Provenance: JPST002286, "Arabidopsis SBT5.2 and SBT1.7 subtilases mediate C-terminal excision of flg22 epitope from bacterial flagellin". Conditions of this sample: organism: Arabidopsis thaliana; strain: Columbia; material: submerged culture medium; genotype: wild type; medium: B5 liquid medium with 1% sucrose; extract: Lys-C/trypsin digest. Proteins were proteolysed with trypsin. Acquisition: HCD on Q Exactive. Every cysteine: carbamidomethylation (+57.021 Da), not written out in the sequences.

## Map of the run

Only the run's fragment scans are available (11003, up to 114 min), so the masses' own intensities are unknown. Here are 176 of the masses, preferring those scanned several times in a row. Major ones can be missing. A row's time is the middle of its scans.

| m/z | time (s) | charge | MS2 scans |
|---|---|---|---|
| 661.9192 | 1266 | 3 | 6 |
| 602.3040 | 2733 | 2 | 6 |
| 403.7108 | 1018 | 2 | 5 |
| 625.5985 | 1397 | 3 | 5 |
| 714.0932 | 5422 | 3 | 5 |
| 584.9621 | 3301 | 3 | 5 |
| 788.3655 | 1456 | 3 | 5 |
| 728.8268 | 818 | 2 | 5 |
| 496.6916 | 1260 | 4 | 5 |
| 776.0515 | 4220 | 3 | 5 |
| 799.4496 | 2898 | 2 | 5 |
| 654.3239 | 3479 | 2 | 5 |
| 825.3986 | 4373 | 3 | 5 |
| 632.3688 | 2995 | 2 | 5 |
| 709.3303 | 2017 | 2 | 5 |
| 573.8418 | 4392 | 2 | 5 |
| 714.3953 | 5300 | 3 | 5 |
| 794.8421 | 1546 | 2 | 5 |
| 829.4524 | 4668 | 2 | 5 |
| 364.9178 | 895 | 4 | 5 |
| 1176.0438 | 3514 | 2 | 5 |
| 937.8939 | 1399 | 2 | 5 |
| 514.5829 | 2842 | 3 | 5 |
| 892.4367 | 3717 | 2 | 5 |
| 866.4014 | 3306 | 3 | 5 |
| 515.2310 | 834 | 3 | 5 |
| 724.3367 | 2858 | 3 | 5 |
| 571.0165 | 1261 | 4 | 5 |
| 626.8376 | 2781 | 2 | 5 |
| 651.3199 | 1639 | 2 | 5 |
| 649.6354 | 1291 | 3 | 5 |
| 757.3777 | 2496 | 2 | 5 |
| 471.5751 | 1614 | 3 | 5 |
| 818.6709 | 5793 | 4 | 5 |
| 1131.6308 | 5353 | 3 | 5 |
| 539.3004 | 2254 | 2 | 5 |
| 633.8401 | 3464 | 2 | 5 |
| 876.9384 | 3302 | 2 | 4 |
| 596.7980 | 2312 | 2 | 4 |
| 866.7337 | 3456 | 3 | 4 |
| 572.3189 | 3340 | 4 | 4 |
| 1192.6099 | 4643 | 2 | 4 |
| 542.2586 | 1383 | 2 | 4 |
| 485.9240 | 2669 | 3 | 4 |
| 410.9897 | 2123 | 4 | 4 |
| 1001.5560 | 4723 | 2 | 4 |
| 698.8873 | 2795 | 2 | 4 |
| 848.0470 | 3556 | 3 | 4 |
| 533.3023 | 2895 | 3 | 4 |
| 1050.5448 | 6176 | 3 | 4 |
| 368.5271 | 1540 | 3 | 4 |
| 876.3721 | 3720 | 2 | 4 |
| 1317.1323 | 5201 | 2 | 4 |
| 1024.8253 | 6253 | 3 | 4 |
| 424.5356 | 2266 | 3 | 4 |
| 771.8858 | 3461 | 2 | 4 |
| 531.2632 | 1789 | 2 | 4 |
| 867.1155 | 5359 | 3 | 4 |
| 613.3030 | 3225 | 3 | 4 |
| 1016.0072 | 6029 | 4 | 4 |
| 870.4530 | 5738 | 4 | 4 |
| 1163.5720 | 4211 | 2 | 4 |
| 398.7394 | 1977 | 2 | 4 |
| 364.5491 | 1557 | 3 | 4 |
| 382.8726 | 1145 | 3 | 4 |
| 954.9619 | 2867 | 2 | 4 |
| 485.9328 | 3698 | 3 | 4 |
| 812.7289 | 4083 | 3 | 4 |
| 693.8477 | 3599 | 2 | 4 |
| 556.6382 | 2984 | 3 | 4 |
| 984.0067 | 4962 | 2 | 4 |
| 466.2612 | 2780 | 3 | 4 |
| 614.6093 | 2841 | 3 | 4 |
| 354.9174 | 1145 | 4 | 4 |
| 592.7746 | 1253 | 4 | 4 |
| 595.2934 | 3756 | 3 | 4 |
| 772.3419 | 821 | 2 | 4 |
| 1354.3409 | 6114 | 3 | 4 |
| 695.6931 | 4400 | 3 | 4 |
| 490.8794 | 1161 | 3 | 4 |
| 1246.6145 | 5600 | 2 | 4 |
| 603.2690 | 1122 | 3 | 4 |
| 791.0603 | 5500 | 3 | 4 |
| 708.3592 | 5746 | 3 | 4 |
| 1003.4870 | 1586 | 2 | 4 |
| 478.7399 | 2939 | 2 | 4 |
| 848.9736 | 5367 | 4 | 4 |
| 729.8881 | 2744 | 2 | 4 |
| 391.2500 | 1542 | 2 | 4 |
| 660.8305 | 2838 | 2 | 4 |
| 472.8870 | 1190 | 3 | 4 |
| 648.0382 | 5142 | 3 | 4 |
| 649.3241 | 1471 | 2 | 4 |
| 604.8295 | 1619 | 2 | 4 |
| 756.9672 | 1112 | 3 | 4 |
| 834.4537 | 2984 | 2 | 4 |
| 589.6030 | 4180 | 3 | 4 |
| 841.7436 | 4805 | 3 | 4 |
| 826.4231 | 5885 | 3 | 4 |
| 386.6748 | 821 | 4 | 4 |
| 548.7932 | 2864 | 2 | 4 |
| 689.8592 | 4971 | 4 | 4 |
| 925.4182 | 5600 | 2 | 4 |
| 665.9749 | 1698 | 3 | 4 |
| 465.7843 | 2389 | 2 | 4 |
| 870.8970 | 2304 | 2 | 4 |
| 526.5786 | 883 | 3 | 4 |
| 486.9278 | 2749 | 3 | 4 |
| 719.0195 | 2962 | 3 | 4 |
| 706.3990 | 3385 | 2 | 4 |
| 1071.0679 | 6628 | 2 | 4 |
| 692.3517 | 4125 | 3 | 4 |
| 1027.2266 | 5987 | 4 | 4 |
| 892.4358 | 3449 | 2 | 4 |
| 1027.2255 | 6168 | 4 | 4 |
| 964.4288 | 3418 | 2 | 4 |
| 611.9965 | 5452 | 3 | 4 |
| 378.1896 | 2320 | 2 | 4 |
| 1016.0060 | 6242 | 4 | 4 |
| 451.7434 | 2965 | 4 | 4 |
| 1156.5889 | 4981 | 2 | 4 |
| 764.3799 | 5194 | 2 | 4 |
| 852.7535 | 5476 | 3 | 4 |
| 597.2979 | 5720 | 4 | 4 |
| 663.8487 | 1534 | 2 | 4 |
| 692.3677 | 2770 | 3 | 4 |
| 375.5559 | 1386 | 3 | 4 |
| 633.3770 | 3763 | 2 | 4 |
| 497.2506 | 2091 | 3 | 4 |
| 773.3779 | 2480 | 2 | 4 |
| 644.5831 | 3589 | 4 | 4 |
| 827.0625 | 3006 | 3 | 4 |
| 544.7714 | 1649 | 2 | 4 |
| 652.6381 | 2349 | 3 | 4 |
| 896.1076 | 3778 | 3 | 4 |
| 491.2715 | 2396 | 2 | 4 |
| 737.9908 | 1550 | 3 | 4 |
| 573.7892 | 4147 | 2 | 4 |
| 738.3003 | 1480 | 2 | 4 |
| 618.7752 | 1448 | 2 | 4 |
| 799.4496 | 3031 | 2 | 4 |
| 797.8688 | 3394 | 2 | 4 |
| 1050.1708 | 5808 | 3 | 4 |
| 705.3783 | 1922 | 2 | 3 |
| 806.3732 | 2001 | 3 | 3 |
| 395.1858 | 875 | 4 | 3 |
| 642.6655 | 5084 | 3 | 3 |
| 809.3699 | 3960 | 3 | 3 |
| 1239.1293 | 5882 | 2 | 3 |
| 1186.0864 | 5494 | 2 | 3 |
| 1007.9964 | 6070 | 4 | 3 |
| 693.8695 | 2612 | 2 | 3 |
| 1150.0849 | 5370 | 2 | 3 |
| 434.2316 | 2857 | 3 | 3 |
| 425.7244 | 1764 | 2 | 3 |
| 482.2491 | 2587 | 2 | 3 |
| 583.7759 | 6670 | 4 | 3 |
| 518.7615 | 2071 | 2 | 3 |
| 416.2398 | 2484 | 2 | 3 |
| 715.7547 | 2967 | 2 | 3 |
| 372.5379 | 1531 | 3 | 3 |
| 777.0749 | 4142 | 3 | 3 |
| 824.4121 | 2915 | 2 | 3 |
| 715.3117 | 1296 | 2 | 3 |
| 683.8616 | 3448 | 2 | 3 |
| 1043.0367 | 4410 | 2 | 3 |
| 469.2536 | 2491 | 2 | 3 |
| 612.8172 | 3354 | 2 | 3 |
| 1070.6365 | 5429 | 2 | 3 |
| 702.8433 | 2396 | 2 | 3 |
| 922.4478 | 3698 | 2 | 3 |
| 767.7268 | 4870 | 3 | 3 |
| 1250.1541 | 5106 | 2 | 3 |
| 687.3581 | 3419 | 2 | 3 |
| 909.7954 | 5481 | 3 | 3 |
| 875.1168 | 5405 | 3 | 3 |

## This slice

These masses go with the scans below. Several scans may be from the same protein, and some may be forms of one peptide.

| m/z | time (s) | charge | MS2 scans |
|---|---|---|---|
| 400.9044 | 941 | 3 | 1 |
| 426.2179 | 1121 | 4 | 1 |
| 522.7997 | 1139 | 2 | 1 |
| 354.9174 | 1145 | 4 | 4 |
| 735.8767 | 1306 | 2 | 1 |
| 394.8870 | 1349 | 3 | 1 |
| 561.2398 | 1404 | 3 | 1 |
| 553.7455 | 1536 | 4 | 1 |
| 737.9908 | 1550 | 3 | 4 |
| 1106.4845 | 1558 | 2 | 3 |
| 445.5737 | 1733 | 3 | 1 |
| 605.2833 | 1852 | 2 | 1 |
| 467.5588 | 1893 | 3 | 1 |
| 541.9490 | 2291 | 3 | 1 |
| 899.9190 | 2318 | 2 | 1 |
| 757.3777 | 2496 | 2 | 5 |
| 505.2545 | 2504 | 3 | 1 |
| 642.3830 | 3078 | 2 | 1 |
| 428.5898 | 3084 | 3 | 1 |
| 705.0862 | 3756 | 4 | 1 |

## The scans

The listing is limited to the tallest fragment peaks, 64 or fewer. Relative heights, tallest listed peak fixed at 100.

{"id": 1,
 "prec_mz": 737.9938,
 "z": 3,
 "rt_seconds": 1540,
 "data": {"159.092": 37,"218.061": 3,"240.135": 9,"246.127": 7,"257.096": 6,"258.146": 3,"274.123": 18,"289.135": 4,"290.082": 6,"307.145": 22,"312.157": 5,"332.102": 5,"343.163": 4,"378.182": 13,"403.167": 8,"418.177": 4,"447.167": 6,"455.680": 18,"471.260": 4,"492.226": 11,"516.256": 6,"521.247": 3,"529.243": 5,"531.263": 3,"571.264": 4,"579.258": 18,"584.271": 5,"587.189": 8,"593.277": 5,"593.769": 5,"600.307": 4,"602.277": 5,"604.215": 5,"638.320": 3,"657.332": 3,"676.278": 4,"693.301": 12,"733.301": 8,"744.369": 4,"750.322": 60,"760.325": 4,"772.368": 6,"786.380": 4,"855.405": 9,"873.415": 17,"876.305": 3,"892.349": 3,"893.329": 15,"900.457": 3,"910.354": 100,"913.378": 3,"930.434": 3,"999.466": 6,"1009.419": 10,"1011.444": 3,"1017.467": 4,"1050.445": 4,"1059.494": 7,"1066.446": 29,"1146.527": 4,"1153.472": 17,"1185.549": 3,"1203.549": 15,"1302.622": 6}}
Fragment annotation: 307.15 is y2 | 378.18 is y3 | 492.23 is y4 | 579.26 is y5 | 693.30 is y6 | 750.32 is y7 | 910.35 is y8 | 455.68 is y8^2 | 1009.42 is y9 | 1066.45 is y10 | 1153.47 is y11 | 274.12 is b2 | 403.17 is b3 | 531.26 is b4 | 772.37 is b7 | 873.42 is b8 | 1059.49 is b9 | 1146.53 is b10 | 1203.55 is b11 | 602.28 is b11^2 | 1302.62 is b12 | 289.14 is y2-H2O | 676.28 is y6-NH3 | 733.30 is y7-NH3 | 892.35 is y8-H2O | 893.33 is y8-NH3 | 447.17 is y8-NH3^2 | 855.41 is b8-H2O | 521.25 is b9-H2O^2 | 1185.55 is b11-H2O | 593.28 is b11-H2O^2 | 593.77 is b11-NH3^2 | 246.13 is a2 | 744.37 is a7 | 218.06 is internal-CG | 240.14 is internal-EK-H2O | 258.15 is internal-EK | 290.08 is internal-CE | 332.10 is internal-CGN | 343.16 is internal-PSGT | 418.18 is internal-CEK | 529.24 is internal-PSGTW | 159.09 is imm(W)
Call: LCEKPSGTWSGVCGNSNACK, high, 99%

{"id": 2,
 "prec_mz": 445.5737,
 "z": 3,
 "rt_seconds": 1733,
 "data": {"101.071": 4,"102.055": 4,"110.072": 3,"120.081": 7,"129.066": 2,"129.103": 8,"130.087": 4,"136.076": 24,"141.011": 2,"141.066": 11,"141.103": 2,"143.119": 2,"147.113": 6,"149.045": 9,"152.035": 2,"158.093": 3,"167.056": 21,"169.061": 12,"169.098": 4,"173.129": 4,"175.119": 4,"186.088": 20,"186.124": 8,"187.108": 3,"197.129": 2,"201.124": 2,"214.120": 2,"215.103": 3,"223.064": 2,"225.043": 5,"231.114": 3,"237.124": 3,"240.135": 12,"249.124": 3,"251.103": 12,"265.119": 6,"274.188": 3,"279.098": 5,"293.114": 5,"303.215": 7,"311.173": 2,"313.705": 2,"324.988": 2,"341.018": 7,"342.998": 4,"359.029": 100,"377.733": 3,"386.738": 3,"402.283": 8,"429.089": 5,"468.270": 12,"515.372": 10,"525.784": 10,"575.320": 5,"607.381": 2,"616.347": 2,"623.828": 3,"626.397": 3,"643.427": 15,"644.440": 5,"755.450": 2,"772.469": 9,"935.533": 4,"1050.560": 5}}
Fragment annotation: 147.11 is y1 | 303.22 is y2 | 402.28 is y3 | 515.37 is y4 | 643.43 is y5 | 772.47 is y6 | 386.74 is y6^2 | 935.53 is y7 | 468.27 is y7^2 | 1050.56 is y8 | 525.78 is y8^2 | 575.32 is y9^2 | 186.09 is b2 | 129.10 is y1-H2O | 130.09 is y1-NH3 | 626.40 is y5-NH3 | 313.71 is y5-NH3^2 | 755.45 is y6-NH3 | 377.73 is y6-H2O^2 | 623.83 is y10-NH3^2 | 169.06 is b2-NH3 | 158.09 is a2 | 101.07 is imm(Q) | 102.06 is imm(E) | 136.08 is imm(Y)
Call: ANVDYEQIVRK, high, 99%

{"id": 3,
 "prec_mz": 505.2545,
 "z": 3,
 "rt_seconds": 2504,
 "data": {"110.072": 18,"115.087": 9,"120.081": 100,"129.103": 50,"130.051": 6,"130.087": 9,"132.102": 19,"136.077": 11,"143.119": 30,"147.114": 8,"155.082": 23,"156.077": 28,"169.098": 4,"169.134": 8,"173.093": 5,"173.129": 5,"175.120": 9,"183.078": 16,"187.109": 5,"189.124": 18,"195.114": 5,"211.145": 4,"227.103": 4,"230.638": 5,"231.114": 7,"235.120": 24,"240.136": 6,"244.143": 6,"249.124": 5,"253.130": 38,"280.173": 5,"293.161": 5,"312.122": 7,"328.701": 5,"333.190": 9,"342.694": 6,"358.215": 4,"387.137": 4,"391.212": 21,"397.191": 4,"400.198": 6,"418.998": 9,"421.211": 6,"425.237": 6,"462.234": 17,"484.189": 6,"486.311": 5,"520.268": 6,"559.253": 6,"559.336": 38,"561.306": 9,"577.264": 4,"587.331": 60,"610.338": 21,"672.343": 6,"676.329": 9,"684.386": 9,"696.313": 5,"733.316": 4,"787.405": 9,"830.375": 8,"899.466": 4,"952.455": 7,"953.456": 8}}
Fragment annotation: 132.10 is y1 | 189.12 is y2 | 733.32 is y7 | 830.38 is y8 | 244.14 is b2 | 391.21 is b3 | 587.33 is b5 | 684.39 is b6 | 342.69 is b6^2 | 559.34 is a5 | 387.14 is internal-PEC | 421.21 is internal-PPPE | 484.19 is internal-PPEC | 120.08 is imm(F)
Call: SRFPVPPPECSAGI, high, 99%

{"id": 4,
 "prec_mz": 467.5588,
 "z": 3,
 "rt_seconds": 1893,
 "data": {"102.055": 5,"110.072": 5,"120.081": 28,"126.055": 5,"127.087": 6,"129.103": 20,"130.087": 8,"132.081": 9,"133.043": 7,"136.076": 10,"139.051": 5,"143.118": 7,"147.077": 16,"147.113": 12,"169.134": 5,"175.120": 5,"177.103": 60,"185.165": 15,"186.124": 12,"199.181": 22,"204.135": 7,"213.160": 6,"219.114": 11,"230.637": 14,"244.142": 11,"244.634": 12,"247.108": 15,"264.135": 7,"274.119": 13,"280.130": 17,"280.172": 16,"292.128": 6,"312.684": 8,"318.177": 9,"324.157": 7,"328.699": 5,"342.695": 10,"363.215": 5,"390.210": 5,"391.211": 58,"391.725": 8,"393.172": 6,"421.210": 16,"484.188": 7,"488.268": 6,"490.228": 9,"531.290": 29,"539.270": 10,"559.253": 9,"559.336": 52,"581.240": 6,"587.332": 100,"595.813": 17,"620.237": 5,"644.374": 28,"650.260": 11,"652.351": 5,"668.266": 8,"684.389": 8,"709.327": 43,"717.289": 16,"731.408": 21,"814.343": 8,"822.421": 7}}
Compared with scan 3, this peptide measures about 113.09 Da lighter. The peaks in common include scan 3's b2, b3, b5, b6 and b6^2. Moved by the same mass: that scan's y7 to 620.24 (y6 here), y8 to 717.29 (y7 here).
Fragment annotation: 147.08 is y2 | 620.24 is y6 | 717.29 is y7 | 814.34 is y8 | 244.14 is b2 | 391.21 is b3 | 488.27 is b4 | 244.63 is b4^2 | 587.33 is b5 | 684.39 is b6 | 342.70 is b6^2 | 363.22 is a3 | 559.34 is a5 | 324.16 is internal-PPE | 421.21 is internal-PPPE | 484.19 is internal-PPEC | 581.24 is internal-PPPEC | 102.06 is imm(E) | 120.08 is imm(F) | 133.04 is imm(C(cam))
Call: SRFPVPPPECSAG, high, 99%

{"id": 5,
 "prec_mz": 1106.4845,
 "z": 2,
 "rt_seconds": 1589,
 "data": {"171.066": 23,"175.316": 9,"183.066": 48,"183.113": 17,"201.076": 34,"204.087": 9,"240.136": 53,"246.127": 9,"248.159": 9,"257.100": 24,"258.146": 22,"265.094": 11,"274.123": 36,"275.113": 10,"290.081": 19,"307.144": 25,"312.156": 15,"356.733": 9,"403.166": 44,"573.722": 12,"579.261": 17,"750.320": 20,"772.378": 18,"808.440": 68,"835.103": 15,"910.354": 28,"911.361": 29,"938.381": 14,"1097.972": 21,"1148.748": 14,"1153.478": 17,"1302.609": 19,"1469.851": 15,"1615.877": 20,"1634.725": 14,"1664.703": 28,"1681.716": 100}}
Same neutral mass as scan 1, at another charge. Shared peaks include scan 1's b3, b7, b12, y2, y5, y7, y8 and y11.
Fragment annotation: 307.14 is y2 | 579.26 is y5 | 750.32 is y7 | 910.35 is y8 | 1153.48 is y11 | 1681.72 is y16 | 274.12 is b2 | 403.17 is b3 | 772.38 is b7 | 1302.61 is b12 | 1664.70 is y16-NH3 | 246.13 is a2 | 1097.97 is p-NH3^2 | 240.14 is internal-EK-H2O | 258.15 is internal-EK | 290.08 is internal-CE | 911.36 is y8+i
Call: LCEKPSGTWSGVCGNSNACK, fairly high, 90%

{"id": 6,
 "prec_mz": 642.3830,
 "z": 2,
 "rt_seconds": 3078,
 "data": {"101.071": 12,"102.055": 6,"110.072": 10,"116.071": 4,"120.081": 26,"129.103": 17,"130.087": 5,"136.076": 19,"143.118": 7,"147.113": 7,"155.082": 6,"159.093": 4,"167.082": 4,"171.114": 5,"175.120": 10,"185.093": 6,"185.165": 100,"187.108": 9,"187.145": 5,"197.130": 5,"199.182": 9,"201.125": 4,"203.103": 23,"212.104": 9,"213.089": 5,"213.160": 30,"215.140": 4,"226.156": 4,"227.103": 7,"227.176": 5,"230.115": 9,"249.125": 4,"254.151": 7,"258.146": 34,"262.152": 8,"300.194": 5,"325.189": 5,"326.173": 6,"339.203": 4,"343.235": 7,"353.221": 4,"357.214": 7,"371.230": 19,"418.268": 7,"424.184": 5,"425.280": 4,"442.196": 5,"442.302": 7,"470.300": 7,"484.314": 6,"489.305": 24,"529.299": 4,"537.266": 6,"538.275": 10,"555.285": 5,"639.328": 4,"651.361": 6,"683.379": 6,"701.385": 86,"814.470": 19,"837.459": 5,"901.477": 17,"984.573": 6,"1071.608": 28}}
Fragment annotation: 147.11 is y1 | 418.27 is y4 | 489.31 is y5 | 701.39 is y7 | 814.47 is y8 | 984.57 is y10 | 1071.61 is y11 | 213.16 is b2 | 300.19 is b3 | 357.21 is b4 | 470.30 is b5 | 129.10 is y1-H2O | 130.09 is y1-NH3 | 343.24 is y3-H2O | 683.38 is y7-H2O | 339.20 is b4-H2O | 185.17 is a2 | 442.30 is a5 | 143.12 is internal-GL-CO | 171.11 is internal-GL | 185.09 is internal-PD-CO | 187.11 is internal-VS | 187.15 is internal-TL-CO | 197.13 is internal-TL-H2O | 199.18 is internal-LI-CO | 212.10 is internal-AGT-H2O | 213.09 is internal-PD | 215.14 is internal-TL | 227.18 is internal-LI | 230.12 is internal-AGT | 258.15 is internal-SGL | 326.17 is internal-IPD | 371.23 is internal-SGLI | 442.20 is internal-PDAGT
Call: LVSGLIPDAGTLK, high, 99%

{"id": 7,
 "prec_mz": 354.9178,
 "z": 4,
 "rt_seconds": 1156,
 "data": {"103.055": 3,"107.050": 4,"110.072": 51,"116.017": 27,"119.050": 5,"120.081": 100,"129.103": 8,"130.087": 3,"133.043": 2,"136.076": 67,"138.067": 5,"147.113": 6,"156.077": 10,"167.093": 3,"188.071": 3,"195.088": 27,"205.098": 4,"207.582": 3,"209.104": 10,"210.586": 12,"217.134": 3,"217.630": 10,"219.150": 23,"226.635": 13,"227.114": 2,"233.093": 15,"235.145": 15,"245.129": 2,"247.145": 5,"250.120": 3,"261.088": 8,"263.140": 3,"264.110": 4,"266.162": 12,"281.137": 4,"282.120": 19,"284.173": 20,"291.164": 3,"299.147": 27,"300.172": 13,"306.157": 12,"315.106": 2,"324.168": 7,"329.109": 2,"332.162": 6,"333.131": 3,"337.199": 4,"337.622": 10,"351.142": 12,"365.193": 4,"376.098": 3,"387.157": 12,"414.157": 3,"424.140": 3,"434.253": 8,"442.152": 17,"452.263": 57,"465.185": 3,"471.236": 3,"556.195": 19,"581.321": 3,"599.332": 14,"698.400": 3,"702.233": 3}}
Fragment annotation: 147.11 is y1 | 284.17 is y2 | 452.26 is y4 | 226.64 is y4^2 | 599.33 is y5 | 300.17 is y5^2 | 698.40 is y6 | 195.09 is b2 | 282.12 is b3 | 442.15 is b4 | 556.20 is b5 | 129.10 is y1-H2O | 130.09 is y1-NH3 | 266.16 is y2-H2O | 337.20 is y3-H2O | 434.25 is y4-H2O | 264.11 is b3-H2O | 424.14 is b4-H2O | 702.23 is b6-NH3 | 167.09 is a2 | 414.16 is a4 | 209.10 is internal-AH | 217.13 is internal-FP-CO | 219.15 is internal-VF-CO | 235.15 is internal-YV-CO | 245.13 is internal-FP | 247.15 is internal-VF | 263.14 is internal-YV | 306.16 is internal-PAH | 110.07 is imm(H) | 120.08 is imm(F) | 133.04 is imm(C(cam)) | 136.08 is imm(Y)
Call: HGSCNYVFPAHK, high, 99%

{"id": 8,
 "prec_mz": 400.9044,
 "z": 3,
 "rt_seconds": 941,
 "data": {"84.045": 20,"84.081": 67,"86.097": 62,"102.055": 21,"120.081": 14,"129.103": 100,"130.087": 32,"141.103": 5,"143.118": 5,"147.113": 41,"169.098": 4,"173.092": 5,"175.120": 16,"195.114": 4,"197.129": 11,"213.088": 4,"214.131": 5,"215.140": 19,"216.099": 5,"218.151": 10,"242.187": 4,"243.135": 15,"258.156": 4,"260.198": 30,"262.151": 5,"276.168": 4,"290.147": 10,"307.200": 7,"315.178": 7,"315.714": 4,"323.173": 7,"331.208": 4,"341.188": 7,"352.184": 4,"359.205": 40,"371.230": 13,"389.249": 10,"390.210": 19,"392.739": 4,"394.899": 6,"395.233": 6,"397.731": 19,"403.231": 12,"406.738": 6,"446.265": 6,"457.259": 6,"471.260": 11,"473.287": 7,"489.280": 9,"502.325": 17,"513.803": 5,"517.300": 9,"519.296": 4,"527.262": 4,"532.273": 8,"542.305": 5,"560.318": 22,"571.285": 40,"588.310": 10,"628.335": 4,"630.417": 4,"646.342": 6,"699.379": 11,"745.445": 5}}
Fragment annotation: 147.11 is y1 | 260.20 is y2 | 502.33 is y4 | 630.42 is y5 | 315.71 is y5^2 | 745.45 is y6 | 258.16 is b2 | 359.21 is b3 | 571.29 is b5 | 699.38 is b6 | 406.74 is b7^2 | 471.26 is b8^2 | 129.10 is y1-H2O | 130.09 is y1-NH3 | 242.19 is y2-H2O | 371.23 is y3-H2O | 307.20 is y5-NH3^2 | 513.80 is y9-H2O^2 | 397.73 is b7-H2O^2 | 331.21 is a3 | 394.90 is p-H2O^3 | 395.23 is p-NH3^3 | 213.09 is internal-PD | 215.14 is internal-IE-CO | 243.14 is internal-IE | 84.05 is imm(E-H2O) | 84.08 is imm(K-NH3) | 86.10 is imm(L/I) | 102.06 is imm(E)
Call: RTTPDKIEIK, high, 99%

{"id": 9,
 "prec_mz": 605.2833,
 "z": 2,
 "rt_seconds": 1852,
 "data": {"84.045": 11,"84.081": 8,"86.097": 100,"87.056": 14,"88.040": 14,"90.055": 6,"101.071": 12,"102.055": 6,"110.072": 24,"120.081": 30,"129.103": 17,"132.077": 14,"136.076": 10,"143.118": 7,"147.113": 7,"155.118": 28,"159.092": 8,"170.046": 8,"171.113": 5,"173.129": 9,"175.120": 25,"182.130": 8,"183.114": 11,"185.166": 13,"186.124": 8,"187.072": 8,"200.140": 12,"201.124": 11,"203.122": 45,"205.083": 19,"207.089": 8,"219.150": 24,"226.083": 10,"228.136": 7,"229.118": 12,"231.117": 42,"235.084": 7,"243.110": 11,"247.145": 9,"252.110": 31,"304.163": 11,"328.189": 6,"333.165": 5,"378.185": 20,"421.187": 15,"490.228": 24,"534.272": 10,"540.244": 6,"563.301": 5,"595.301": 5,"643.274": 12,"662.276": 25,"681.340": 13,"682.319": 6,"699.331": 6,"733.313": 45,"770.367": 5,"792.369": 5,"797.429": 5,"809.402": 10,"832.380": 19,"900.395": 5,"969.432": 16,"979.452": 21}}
Fragment annotation: 175.12 is y1 | 304.16 is y2 | 490.23 is y4 | 662.28 is y6 | 733.31 is y7 | 832.38 is y8 | 979.45 is y9 | 231.12 is b2 | 378.19 is b3 | 203.12 is a2 | 228.14 is internal-VAG | 84.05 is imm(E-H2O) | 88.04 is imm(D) | 102.06 is imm(E) | 120.08 is imm(F)
Call: VMFVAGDGEER, high, 99%
Looks chimeric with: NQCQFIMDR (2+, m/z 606.27): 243.11 is b2 | 421.19 is y3 | 534.27 is y4 | 681.34 is y5 | 809.40 is y6 | 969.43 is y7

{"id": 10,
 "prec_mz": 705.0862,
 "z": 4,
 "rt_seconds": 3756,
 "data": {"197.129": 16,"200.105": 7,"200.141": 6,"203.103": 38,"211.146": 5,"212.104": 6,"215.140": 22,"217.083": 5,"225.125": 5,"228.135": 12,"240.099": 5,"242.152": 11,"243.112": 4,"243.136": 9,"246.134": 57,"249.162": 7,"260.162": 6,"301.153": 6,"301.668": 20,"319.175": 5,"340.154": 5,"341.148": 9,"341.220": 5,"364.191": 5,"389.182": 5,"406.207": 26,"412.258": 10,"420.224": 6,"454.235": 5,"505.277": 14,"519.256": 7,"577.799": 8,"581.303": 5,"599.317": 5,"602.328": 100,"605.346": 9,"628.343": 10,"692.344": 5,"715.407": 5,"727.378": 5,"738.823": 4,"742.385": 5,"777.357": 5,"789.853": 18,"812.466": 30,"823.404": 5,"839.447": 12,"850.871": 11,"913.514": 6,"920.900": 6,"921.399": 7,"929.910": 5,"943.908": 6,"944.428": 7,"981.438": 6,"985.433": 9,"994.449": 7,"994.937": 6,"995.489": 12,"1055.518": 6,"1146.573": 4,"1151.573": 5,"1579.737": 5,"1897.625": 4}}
Fragment annotation: 319.18 is y3 | 406.21 is y4 | 505.28 is y5 | 602.33 is y6 | 301.67 is y6^2 | 715.41 is y7 | 812.47 is y8 | 913.51 is y9 | 243.14 is b2 | 389.18 is y4-NH3 | 225.13 is b2-H2O | 340.15 is b3-H2O | 850.87 is b15-H2O^2 | 943.91 is b16-H2O^2 | 994.94 is b17-NH3^2 | 215.14 is a2 | 197.13 is internal-PV | 200.14 is internal-NL-CO | 211.15 is internal-PL | 228.14 is internal-NL
Call: EIDVGDWHSNLAHDEWTPLPVSGSR, fairly high, 90%

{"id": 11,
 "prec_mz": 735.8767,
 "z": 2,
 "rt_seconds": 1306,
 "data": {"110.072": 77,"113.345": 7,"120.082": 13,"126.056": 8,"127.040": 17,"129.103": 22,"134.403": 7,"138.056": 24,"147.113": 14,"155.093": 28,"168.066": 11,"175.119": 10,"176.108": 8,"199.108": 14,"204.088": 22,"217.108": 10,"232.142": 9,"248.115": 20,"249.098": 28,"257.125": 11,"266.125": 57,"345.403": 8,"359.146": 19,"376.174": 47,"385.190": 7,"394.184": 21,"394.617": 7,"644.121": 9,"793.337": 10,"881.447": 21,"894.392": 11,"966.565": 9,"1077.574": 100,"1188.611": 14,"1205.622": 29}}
Fragment annotation: 175.12 is y1 | 881.45 is y8 | 1077.57 is y10 | 1205.62 is y11 | 266.13 is b2 | 394.18 is b3 | 1188.61 is y11-NH3 | 248.12 is b2-H2O | 249.10 is b2-NH3 | 376.17 is b3-H2O | 257.13 is internal-QQ | 110.07 is imm(H) | 120.08 is imm(F)
Call: HQQPVSNSVTFAR, fairly high, 90%

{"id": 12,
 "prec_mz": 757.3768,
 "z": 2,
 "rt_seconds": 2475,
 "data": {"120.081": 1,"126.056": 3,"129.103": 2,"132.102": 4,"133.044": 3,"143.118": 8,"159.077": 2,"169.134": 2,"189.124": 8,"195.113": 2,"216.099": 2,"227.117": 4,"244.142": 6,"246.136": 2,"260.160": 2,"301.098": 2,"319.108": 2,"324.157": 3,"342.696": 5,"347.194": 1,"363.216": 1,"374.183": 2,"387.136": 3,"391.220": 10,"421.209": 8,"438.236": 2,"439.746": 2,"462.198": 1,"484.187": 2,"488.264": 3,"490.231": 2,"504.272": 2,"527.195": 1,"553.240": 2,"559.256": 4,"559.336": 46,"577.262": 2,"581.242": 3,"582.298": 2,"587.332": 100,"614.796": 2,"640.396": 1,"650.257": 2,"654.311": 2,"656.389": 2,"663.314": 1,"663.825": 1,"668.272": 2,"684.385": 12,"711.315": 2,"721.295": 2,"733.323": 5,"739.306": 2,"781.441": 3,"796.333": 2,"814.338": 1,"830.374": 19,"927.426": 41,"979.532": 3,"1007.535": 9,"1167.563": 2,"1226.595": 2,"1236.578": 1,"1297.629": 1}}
Same neutral mass as scan 3, in a different charge state and at about the same time. Recurring here: that scan's b2, b5, b6, y1, y2, y7 and y8.
Fragment annotation: 132.10 is y1 | 189.12 is y2 | 260.16 is y3 | 347.19 is y4 | 733.32 is y7 | 830.37 is y8 | 927.43 is y9 | 244.14 is b2 | 488.26 is b4 | 587.33 is b5 | 684.39 is b6 | 781.44 is b7 | 391.22 is b7^2 | 439.75 is b8^2 | 1007.54 is b9 | 504.27 is b9^2 | 1167.56 is b10 | 663.31 is b12^2 | 227.12 is b2-NH3 | 374.18 is b3-NH3 | 1236.58 is b11-H2O | 654.31 is b12-H2O^2 | 363.22 is a3 | 559.34 is a5 | 656.39 is a6 | 979.53 is a9 | 159.08 is internal-SA | 195.11 is internal-PP | 216.10 is internal-SAG | 301.10 is internal-CSA-H2O | 319.11 is internal-CSA | 324.16 is internal-PPE | 387.14 is internal-PEC | 421.21 is internal-PPPE | 484.19 is internal-PPEC | 581.24 is internal-PPPEC | 668.27 is internal-PPPECS | 120.08 is imm(F) | 133.04 is imm(C(cam))
Call: SRFPVPPPECSAGI, high, 99%

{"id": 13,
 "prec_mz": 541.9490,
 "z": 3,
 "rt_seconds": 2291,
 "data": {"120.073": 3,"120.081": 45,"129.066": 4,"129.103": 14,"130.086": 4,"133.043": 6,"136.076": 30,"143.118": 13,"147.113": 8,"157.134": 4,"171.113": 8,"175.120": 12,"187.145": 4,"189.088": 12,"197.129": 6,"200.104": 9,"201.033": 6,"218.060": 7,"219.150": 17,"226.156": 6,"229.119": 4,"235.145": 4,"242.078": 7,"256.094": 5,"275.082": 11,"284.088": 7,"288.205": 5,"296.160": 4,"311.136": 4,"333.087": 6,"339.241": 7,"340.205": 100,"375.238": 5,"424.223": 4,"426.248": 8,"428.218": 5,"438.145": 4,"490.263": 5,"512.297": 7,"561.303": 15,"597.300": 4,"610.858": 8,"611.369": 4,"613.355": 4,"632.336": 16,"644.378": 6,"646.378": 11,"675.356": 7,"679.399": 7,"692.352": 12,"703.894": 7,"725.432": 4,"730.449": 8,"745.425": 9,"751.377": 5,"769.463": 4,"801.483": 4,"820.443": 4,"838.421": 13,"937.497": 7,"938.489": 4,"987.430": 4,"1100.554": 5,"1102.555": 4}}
Fragment annotation: 147.11 is y1 | 490.26 is y5 | 561.30 is y6 | 632.34 is y7 | 745.43 is y8 | 296.16 is b3 | 424.22 is b4 | 751.38 is b7 | 129.10 is y1-H2O | 130.09 is y1-NH3 | 197.13 is a2
Call: [Gln->pyro-Glu]-QLAQQQAQLAAAQSGK, fairly high, 90%
Looks chimeric with: FVCNYVYYHSLR (3+, m/z 540.93): 175.12 is y1 | 288.21 is y2 | 375.24 is y3 | 512.30 is y4 | 675.36 is y5 | 838.42 is y6 | 937.50 is y7 | 1100.55 is y8

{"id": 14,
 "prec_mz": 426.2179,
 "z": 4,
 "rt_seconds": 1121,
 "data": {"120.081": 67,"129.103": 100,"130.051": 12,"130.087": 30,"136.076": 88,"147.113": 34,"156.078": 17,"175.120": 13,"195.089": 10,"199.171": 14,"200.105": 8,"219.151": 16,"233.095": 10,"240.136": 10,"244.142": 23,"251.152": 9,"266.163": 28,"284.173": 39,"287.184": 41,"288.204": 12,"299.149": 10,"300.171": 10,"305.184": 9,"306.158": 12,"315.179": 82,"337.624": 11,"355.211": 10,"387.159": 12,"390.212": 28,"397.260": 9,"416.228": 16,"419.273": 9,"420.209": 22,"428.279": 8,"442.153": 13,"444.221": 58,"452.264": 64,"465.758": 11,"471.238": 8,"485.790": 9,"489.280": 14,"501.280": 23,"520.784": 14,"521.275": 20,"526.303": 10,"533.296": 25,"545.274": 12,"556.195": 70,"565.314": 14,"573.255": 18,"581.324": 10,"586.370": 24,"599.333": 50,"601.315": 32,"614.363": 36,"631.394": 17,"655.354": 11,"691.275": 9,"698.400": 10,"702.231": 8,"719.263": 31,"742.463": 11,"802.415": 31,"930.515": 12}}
Fragment annotation: 147.11 is y1 | 284.17 is y2 | 397.26 is y3 | 526.30 is y4 | 655.35 is y5 | 802.42 is y6 | 930.52 is y7 | 465.76 is y7^2 | 565.31 is y9^2 | 244.14 is b2 | 315.18 is b3 | 444.22 is b4 | 573.26 is b5 | 129.10 is y1-H2O | 130.09 is y1-NH3 | 266.16 is y2-H2O | 520.78 is y8-H2O^2 | 521.28 is y8-NH3^2 | 287.18 is a3 | 416.23 is a4 | 545.27 is a5 | 120.08 is imm(F)
Call: RSAEEAQKFEELHK, high, 99%

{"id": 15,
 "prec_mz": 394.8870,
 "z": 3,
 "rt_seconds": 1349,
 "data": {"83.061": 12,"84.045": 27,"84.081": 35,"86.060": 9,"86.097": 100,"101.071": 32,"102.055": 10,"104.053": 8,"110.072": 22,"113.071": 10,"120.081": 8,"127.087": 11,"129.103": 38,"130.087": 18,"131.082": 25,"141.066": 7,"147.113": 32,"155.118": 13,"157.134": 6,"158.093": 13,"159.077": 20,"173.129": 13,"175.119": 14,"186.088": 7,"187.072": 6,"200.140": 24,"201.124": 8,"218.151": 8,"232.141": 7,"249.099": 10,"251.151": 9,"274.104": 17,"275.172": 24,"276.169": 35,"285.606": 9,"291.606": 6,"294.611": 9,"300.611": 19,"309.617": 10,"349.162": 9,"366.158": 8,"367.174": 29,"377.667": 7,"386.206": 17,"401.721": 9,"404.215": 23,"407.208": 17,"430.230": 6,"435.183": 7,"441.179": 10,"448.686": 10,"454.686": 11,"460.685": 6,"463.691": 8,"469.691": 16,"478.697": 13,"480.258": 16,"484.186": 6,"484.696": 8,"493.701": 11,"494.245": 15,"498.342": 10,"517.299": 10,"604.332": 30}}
Fragment annotation: 147.11 is y1 | 218.15 is y2 | 275.17 is y3 | 404.22 is y4 | 517.30 is y5 | 604.33 is y6 | 367.17 is b3 | 480.26 is b4 | 129.10 is y1-H2O | 130.09 is y1-NH3 | 200.14 is y2-H2O | 201.12 is y2-NH3 | 386.21 is y4-H2O | 349.16 is b3-H2O | 84.05 is imm(E-H2O) | 84.08 is imm(K-NH3) | 86.10 is imm(L/I) | 101.07 is imm(Q) | 102.06 is imm(E) | 110.07 is imm(H)
Call: TQHLVSLEGAK, high, 99%

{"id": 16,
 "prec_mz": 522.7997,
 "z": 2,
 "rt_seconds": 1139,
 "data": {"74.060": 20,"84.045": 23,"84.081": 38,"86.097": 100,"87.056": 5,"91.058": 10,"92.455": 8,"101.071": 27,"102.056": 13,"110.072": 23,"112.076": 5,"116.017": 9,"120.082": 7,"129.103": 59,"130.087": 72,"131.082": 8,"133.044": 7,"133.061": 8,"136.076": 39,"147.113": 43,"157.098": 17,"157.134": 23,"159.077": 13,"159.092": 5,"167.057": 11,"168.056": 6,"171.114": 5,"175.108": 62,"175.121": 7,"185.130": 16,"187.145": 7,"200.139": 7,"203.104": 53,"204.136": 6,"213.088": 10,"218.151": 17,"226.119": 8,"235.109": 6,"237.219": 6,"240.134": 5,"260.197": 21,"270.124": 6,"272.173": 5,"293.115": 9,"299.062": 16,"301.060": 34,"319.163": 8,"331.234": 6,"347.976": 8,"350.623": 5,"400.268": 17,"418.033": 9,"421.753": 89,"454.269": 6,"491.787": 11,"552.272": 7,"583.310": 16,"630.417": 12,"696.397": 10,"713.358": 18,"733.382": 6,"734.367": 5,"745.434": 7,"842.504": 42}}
Compared with scan 8, the neutral mass is about 156.11 Da lighter. The peaks in common include that scan's y1, y2, y5 and y6. Moved by the same mass: scan 8's b3 to 203.10 (b2 here).
Fragment annotation: 147.11 is y1 | 260.20 is y2 | 630.42 is y5 | 745.43 is y6 | 842.50 is y7 | 421.75 is y7^2 | 203.10 is b2 | 129.10 is y1-H2O | 130.09 is y1-NH3 | 74.06 is a1 | 175.11 is a2 | 213.09 is internal-PD | 454.27 is internal-PDKI | 583.31 is internal-PDKIE | 696.40 is internal-PDKIEI | 84.05 is imm(E-H2O) | 84.08 is imm(K-NH3) | 86.10 is imm(L/I) | 102.06 is imm(E)
Call: TTPDKIEIK, high, 99%

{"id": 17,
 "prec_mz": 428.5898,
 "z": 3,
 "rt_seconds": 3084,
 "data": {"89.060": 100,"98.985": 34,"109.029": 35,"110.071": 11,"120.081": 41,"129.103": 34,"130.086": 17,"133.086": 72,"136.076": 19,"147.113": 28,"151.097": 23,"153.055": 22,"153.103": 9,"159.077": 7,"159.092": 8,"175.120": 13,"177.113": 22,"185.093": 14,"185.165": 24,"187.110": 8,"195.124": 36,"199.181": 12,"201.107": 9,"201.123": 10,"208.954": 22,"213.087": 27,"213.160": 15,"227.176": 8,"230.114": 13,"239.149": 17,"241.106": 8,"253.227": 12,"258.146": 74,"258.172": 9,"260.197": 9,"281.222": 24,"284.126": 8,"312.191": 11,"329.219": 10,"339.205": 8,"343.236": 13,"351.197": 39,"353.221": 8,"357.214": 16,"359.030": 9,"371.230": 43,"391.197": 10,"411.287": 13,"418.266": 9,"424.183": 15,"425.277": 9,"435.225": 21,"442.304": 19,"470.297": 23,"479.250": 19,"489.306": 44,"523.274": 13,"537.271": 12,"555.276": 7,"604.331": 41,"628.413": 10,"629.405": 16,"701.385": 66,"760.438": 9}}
Same neutral mass as scan 6, in a different charge state and at about the same time. Shared peaks include that scan's b2, b4, b5, y1, y4, y5 and y7.
Fragment annotation: 147.11 is y1 | 260.20 is y2 | 418.27 is y4 | 489.31 is y5 | 604.33 is y6 | 701.39 is y7 | 351.20 is y7^2 | 213.16 is b2 | 357.21 is b4 | 470.30 is b5 | 129.10 is y1-H2O | 130.09 is y1-NH3 | 343.24 is y3-H2O | 201.12 is y4-NH3^2 | 339.21 is b4-H2O | 185.17 is a2 | 329.22 is a4 | 442.30 is a5 | 230.11 is internal-AGT | 258.15 is internal-SGL | 284.13 is internal-PDA | 371.23 is internal-SGLI | 555.28 is internal-PDAGTL
Call: LVSGLIPDAGTLK, high, 99%

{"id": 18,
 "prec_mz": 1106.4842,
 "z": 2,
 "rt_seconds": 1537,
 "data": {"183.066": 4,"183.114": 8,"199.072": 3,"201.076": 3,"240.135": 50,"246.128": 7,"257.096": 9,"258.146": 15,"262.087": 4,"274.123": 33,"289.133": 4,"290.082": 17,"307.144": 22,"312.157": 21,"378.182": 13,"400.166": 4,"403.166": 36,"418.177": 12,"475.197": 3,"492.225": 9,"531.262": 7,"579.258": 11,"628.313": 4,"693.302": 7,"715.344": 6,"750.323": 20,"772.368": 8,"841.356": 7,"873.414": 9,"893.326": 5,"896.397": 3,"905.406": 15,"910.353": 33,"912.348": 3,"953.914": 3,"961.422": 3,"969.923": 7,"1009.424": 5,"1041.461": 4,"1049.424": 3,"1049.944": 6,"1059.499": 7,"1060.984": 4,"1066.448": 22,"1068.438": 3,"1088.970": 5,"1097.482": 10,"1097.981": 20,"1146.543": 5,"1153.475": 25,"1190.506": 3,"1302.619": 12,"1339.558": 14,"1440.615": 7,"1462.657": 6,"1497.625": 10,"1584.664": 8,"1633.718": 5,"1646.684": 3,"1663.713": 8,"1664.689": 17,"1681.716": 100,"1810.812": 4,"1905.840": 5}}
Same precursor as scan 5. Recurring here: that scan's b7, b12, y2, y5, y7, y8, y11 and y16.
Fragment annotation: 307.14 is y2 | 378.18 is y3 | 492.23 is y4 | 579.26 is y5 | 693.30 is y6 | 750.32 is y7 | 910.35 is y8 | 1009.42 is y9 | 1066.45 is y10 | 1153.48 is y11 | 1339.56 is y12 | 1440.62 is y13 | 1497.63 is y14 | 1584.66 is y15 | 1681.72 is y16 | 841.36 is y16^2 | 905.41 is y17^2 | 969.92 is y18^2 | 1049.94 is y19^2 | 274.12 is b2 | 403.17 is b3 | 531.26 is b4 | 628.31 is b5 | 715.34 is b6 | 772.37 is b7 | 873.41 is b8 | 1059.50 is b9 | 1302.62 is b12 | 1462.66 is b13 | 1633.72 is b15 | 1905.84 is b18 | 289.13 is y2-H2O | 475.20 is y4-NH3 | 893.33 is y8-NH3 | 1049.42 is y10-NH3 | 1663.71 is y16-H2O | 1664.69 is y16-NH3 | 896.40 is y17-H2O^2 | 961.42 is y18-NH3^2 | 246.13 is a2 | 1097.48 is p-H2O^2 | 1097.98 is p-NH3^2 | 240.14 is internal-EK-H2O | 258.15 is internal-EK | 262.09 is internal-CE-CO | 290.08 is internal-CE | 400.17 is internal-CEK-H2O | 418.18 is internal-CEK
Call: LCEKPSGTWSGVCGNSNACK, high, 99%

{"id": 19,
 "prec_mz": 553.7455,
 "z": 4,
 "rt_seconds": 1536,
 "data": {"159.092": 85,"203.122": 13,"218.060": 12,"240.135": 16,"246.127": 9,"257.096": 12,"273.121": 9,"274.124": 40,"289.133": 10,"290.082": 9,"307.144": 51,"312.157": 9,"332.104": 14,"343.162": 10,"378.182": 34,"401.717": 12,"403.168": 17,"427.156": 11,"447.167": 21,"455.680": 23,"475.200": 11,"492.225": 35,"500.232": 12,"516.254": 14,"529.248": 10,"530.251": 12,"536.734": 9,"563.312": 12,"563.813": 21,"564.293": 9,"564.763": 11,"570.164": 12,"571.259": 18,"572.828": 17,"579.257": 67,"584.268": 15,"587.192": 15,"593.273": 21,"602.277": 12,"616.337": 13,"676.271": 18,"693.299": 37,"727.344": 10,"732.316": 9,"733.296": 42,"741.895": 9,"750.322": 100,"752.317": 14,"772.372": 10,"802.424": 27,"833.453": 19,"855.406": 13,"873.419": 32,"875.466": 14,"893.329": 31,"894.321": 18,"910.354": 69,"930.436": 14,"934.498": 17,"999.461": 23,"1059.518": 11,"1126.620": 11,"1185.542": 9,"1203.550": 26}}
Same neutral mass as scan 18, in a different charge state and at about the same time. The peaks in common include that scan's b8, y2, y3, y4, y5, y6, y7 and y8.
Fragment annotation: 307.14 is y2 | 378.18 is y3 | 492.23 is y4 | 579.26 is y5 | 693.30 is y6 | 750.32 is y7 | 910.35 is y8 | 455.68 is y8^2 | 274.12 is b2 | 403.17 is b3 | 772.37 is b7 | 873.42 is b8 | 530.25 is b9^2 | 1203.55 is b11 | 602.28 is b11^2 | 289.13 is y2-H2O | 475.20 is y4-NH3 | 676.27 is y6-NH3 | 732.32 is y7-H2O | 733.30 is y7-NH3 | 893.33 is y8-NH3 | 447.17 is y8-NH3^2 | 855.41 is b8-H2O | 564.76 is b10-H2O^2 | 1185.54 is b11-H2O | 593.27 is b11-H2O^2 | 246.13 is a2 | 218.06 is internal-CG | 273.12 is internal-SNA | 290.08 is internal-CE | 332.10 is internal-CGN | 343.16 is internal-PSGT | 159.09 is imm(W)
Call: LCEKPSGTWSGVCGNSNACK, high, 99%

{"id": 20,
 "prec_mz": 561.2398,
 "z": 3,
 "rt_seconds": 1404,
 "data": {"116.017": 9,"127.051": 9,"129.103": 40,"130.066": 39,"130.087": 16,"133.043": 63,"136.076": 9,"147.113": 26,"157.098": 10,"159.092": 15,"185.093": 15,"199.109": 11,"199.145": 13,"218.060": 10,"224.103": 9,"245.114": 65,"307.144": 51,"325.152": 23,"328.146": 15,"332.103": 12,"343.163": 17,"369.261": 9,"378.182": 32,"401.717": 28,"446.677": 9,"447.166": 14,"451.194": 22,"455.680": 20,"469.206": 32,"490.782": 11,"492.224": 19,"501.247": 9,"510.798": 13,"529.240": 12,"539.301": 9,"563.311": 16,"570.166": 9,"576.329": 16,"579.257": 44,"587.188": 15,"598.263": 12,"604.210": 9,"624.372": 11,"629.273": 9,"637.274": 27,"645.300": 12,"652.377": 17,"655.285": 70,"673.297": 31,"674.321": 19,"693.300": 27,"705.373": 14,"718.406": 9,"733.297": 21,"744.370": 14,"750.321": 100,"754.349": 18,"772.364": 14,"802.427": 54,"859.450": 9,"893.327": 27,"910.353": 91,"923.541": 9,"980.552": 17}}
Against scan 19, the neutral mass is about 530.26 Da lighter. The peaks in common include scan 19's y2, y3, y4, y5, y6, y7, y8 and y8^2. Moved by the same mass: scan 19's b8 to 343.16 (b4 here), b11 to 673.30 (b7 here).
Fragment annotation: 147.11 is y1 | 307.14 is y2 | 378.18 is y3 | 492.22 is y4 | 579.26 is y5 | 693.30 is y6 | 750.32 is y7 | 910.35 is y8 | 455.68 is y8^2 | 185.09 is b2 | 343.16 is b4 | 529.24 is b5 | 673.30 is b7 | 772.36 is b8 | 129.10 is y1-H2O | 130.09 is y1-NH3 | 733.30 is y7-NH3 | 893.33 is y8-NH3 | 446.68 is y8-H2O^2 | 447.17 is y8-NH3^2 | 224.10 is b3-H2O | 325.15 is b4-H2O | 598.26 is b6-H2O | 655.29 is b7-H2O | 754.35 is b8-H2O | 157.10 is a2 | 501.25 is a5 | 645.30 is a7 | 744.37 is a8 | 218.06 is internal-CG | 332.10 is internal-CGN | 133.04 is imm(C(cam)) | 159.09 is imm(W)
Call: PSGTWSGVCGNSNACK, high, 99%

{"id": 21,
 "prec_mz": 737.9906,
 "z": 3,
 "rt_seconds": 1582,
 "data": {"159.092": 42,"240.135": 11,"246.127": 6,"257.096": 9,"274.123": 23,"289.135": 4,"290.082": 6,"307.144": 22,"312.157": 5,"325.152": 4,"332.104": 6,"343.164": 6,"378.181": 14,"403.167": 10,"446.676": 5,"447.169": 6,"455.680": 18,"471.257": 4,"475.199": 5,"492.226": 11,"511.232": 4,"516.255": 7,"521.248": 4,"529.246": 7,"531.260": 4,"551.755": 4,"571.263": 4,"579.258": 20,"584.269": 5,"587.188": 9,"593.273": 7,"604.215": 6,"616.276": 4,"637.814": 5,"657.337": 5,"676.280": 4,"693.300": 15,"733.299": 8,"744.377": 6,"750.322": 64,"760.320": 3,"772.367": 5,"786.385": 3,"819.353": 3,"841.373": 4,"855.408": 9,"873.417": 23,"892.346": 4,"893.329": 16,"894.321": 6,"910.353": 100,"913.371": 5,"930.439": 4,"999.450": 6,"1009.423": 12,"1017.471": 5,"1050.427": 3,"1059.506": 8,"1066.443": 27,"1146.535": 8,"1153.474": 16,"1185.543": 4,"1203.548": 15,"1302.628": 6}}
Same neutral mass as scan 19, at another charge. Shared peaks include that scan's y2, y3, y4, y5, y6, y7, y8 and y8^2.
Fragment annotation: 307.14 is y2 | 378.18 is y3 | 492.23 is y4 | 579.26 is y5 | 693.30 is y6 | 750.32 is y7 | 910.35 is y8 | 455.68 is y8^2 | 1009.42 is y9 | 1066.44 is y10 | 1153.47 is y11 | 274.12 is b2 | 403.17 is b3 | 531.26 is b4 | 772.37 is b7 | 873.42 is b8 | 1059.51 is b9 | 1146.54 is b10 | 1203.55 is b11 | 1302.63 is b12 | 289.14 is y2-H2O | 475.20 is y4-NH3 | 676.28 is y6-NH3 | 733.30 is y7-NH3 | 892.35 is y8-H2O | 893.33 is y8-NH3 | 446.68 is y8-H2O^2 | 447.17 is y8-NH3^2 | 855.41 is b8-H2O | 521.25 is b9-H2O^2 | 1185.54 is b11-H2O | 593.27 is b11-H2O^2 | 246.13 is a2 | 744.38 is a7 | 290.08 is internal-CE | 332.10 is internal-CGN | 343.16 is internal-PSGT | 616.28 is internal-PSGTWS | 159.09 is imm(W)
Call: LCEKPSGTWSGVCGNSNACK, high, 99%

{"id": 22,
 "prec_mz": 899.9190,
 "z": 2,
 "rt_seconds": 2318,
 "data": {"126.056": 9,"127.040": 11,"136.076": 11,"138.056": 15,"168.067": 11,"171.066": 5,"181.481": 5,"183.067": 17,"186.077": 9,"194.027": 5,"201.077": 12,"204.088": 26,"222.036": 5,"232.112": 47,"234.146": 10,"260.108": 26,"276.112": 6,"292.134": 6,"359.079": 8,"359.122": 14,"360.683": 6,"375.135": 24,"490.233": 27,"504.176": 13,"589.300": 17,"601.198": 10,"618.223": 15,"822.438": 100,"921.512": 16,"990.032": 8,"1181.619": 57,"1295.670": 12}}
Fragment annotation: 234.15 is y2 | 822.44 is y7 | 921.51 is y8 | 1181.62 is y10 | 1295.67 is y11 | 260.11 is b2 | 375.14 is b3 | 504.18 is b4 | 618.22 is b5 | 601.20 is b5-NH3 | 232.11 is a2 | 359.12 is internal-DEN | 490.23 is internal-PTYQ | 589.30 is internal-PTYQV | 136.08 is imm(Y)
Call: CVDENPYVPTYQVSK, high, 99%

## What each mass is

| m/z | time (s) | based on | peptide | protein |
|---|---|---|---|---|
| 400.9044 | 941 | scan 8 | RTTPDKIEIK | rpmG |
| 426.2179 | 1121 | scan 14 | RSAEEAQKFEELHK | WIT1/2 N-terminal helical bundle domain-containing protein (A0A178VW20) |
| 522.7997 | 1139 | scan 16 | TTPDKIEIK | rpmG |
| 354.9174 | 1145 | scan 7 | HGSCNYVFPAHK | PDF1.3 (or a close relative) |
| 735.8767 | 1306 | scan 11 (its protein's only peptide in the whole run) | HQQPVSNSVTFAR | CSLD3 (rests on one peptide) |
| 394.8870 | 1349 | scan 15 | TQHLVSLEGAK | At5g19440 (Q29Q34) |
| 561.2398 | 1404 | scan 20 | PSGTWSGVCGNSNACK | PDF1.3 (or a close relative) |
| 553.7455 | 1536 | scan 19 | LCEKPSGTWSGVCGNSNACK | PDF1.3 (or a close relative) |
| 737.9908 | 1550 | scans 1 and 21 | LCEKPSGTWSGVCGNSNACK | PDF1.3 (or a close relative) |
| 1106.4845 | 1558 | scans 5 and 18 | LCEKPSGTWSGVCGNSNACK | PDF1.3 (or a close relative) |
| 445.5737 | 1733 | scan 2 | ANVDYEQIVRK | METK4 |
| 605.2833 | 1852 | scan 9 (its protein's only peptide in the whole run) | VMFVAGDGEER | PAP2 (rests on one peptide) |
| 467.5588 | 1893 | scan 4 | SRFPVPPPECSAG | XTH7 |
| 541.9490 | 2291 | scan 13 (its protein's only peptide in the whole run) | [Gln->pyro-Glu]-QLAQQQAQLAAAQSGK | Uncharacterized protein (D3NQ15) (rests on one peptide) |
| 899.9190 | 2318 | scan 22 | CVDENPYVPTYQVSK | At5g19440 (Q29Q34) |
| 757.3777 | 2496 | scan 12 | SRFPVPPPECSAGI | XTH7 |
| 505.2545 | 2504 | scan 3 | SRFPVPPPECSAGI | XTH7 |
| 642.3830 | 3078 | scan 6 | LVSGLIPDAGTLK | hypothetical protein (A0A7G2EKA0) |
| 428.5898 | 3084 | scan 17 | LVSGLIPDAGTLK | hypothetical protein (A0A7G2EKA0) |
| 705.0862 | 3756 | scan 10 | EIDVGDWHSNLAHDEWTPLPVSGSR | At5g04420 (Q9LZ83) |

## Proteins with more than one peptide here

- Scans 1, 5, 7, 18, 19, 20 and 21: 3 peptides of Defensin-like protein 14 (PDF1.3, O80995, Arabidopsis thaliana). These scans cover residues 32-51 and 62-73 of its 80 residues. Each could also come from a close relative.
- Scans 3, 4 and 12: 2 peptides of Probable xyloglucan endotransglucosylase/hydrolase protein 7 (XTH7, Q8LER3, Arabidopsis thaliana). These scans cover residues 280-293 of its 293 residues.
- Scans 8 and 16: 2 peptides of Large ribosomal subunit protein bL33 (rpmG, Q88BC7, Pseudomonas syringae). These scans cover residues 24-33 of its 51 residues.
- Scans 15 and 22: 2 peptides of At5g19440 (At5g19440, Q29Q34, Arabidopsis thaliana). These scans cover residues 47-57 and 280-294 of its 326 residues.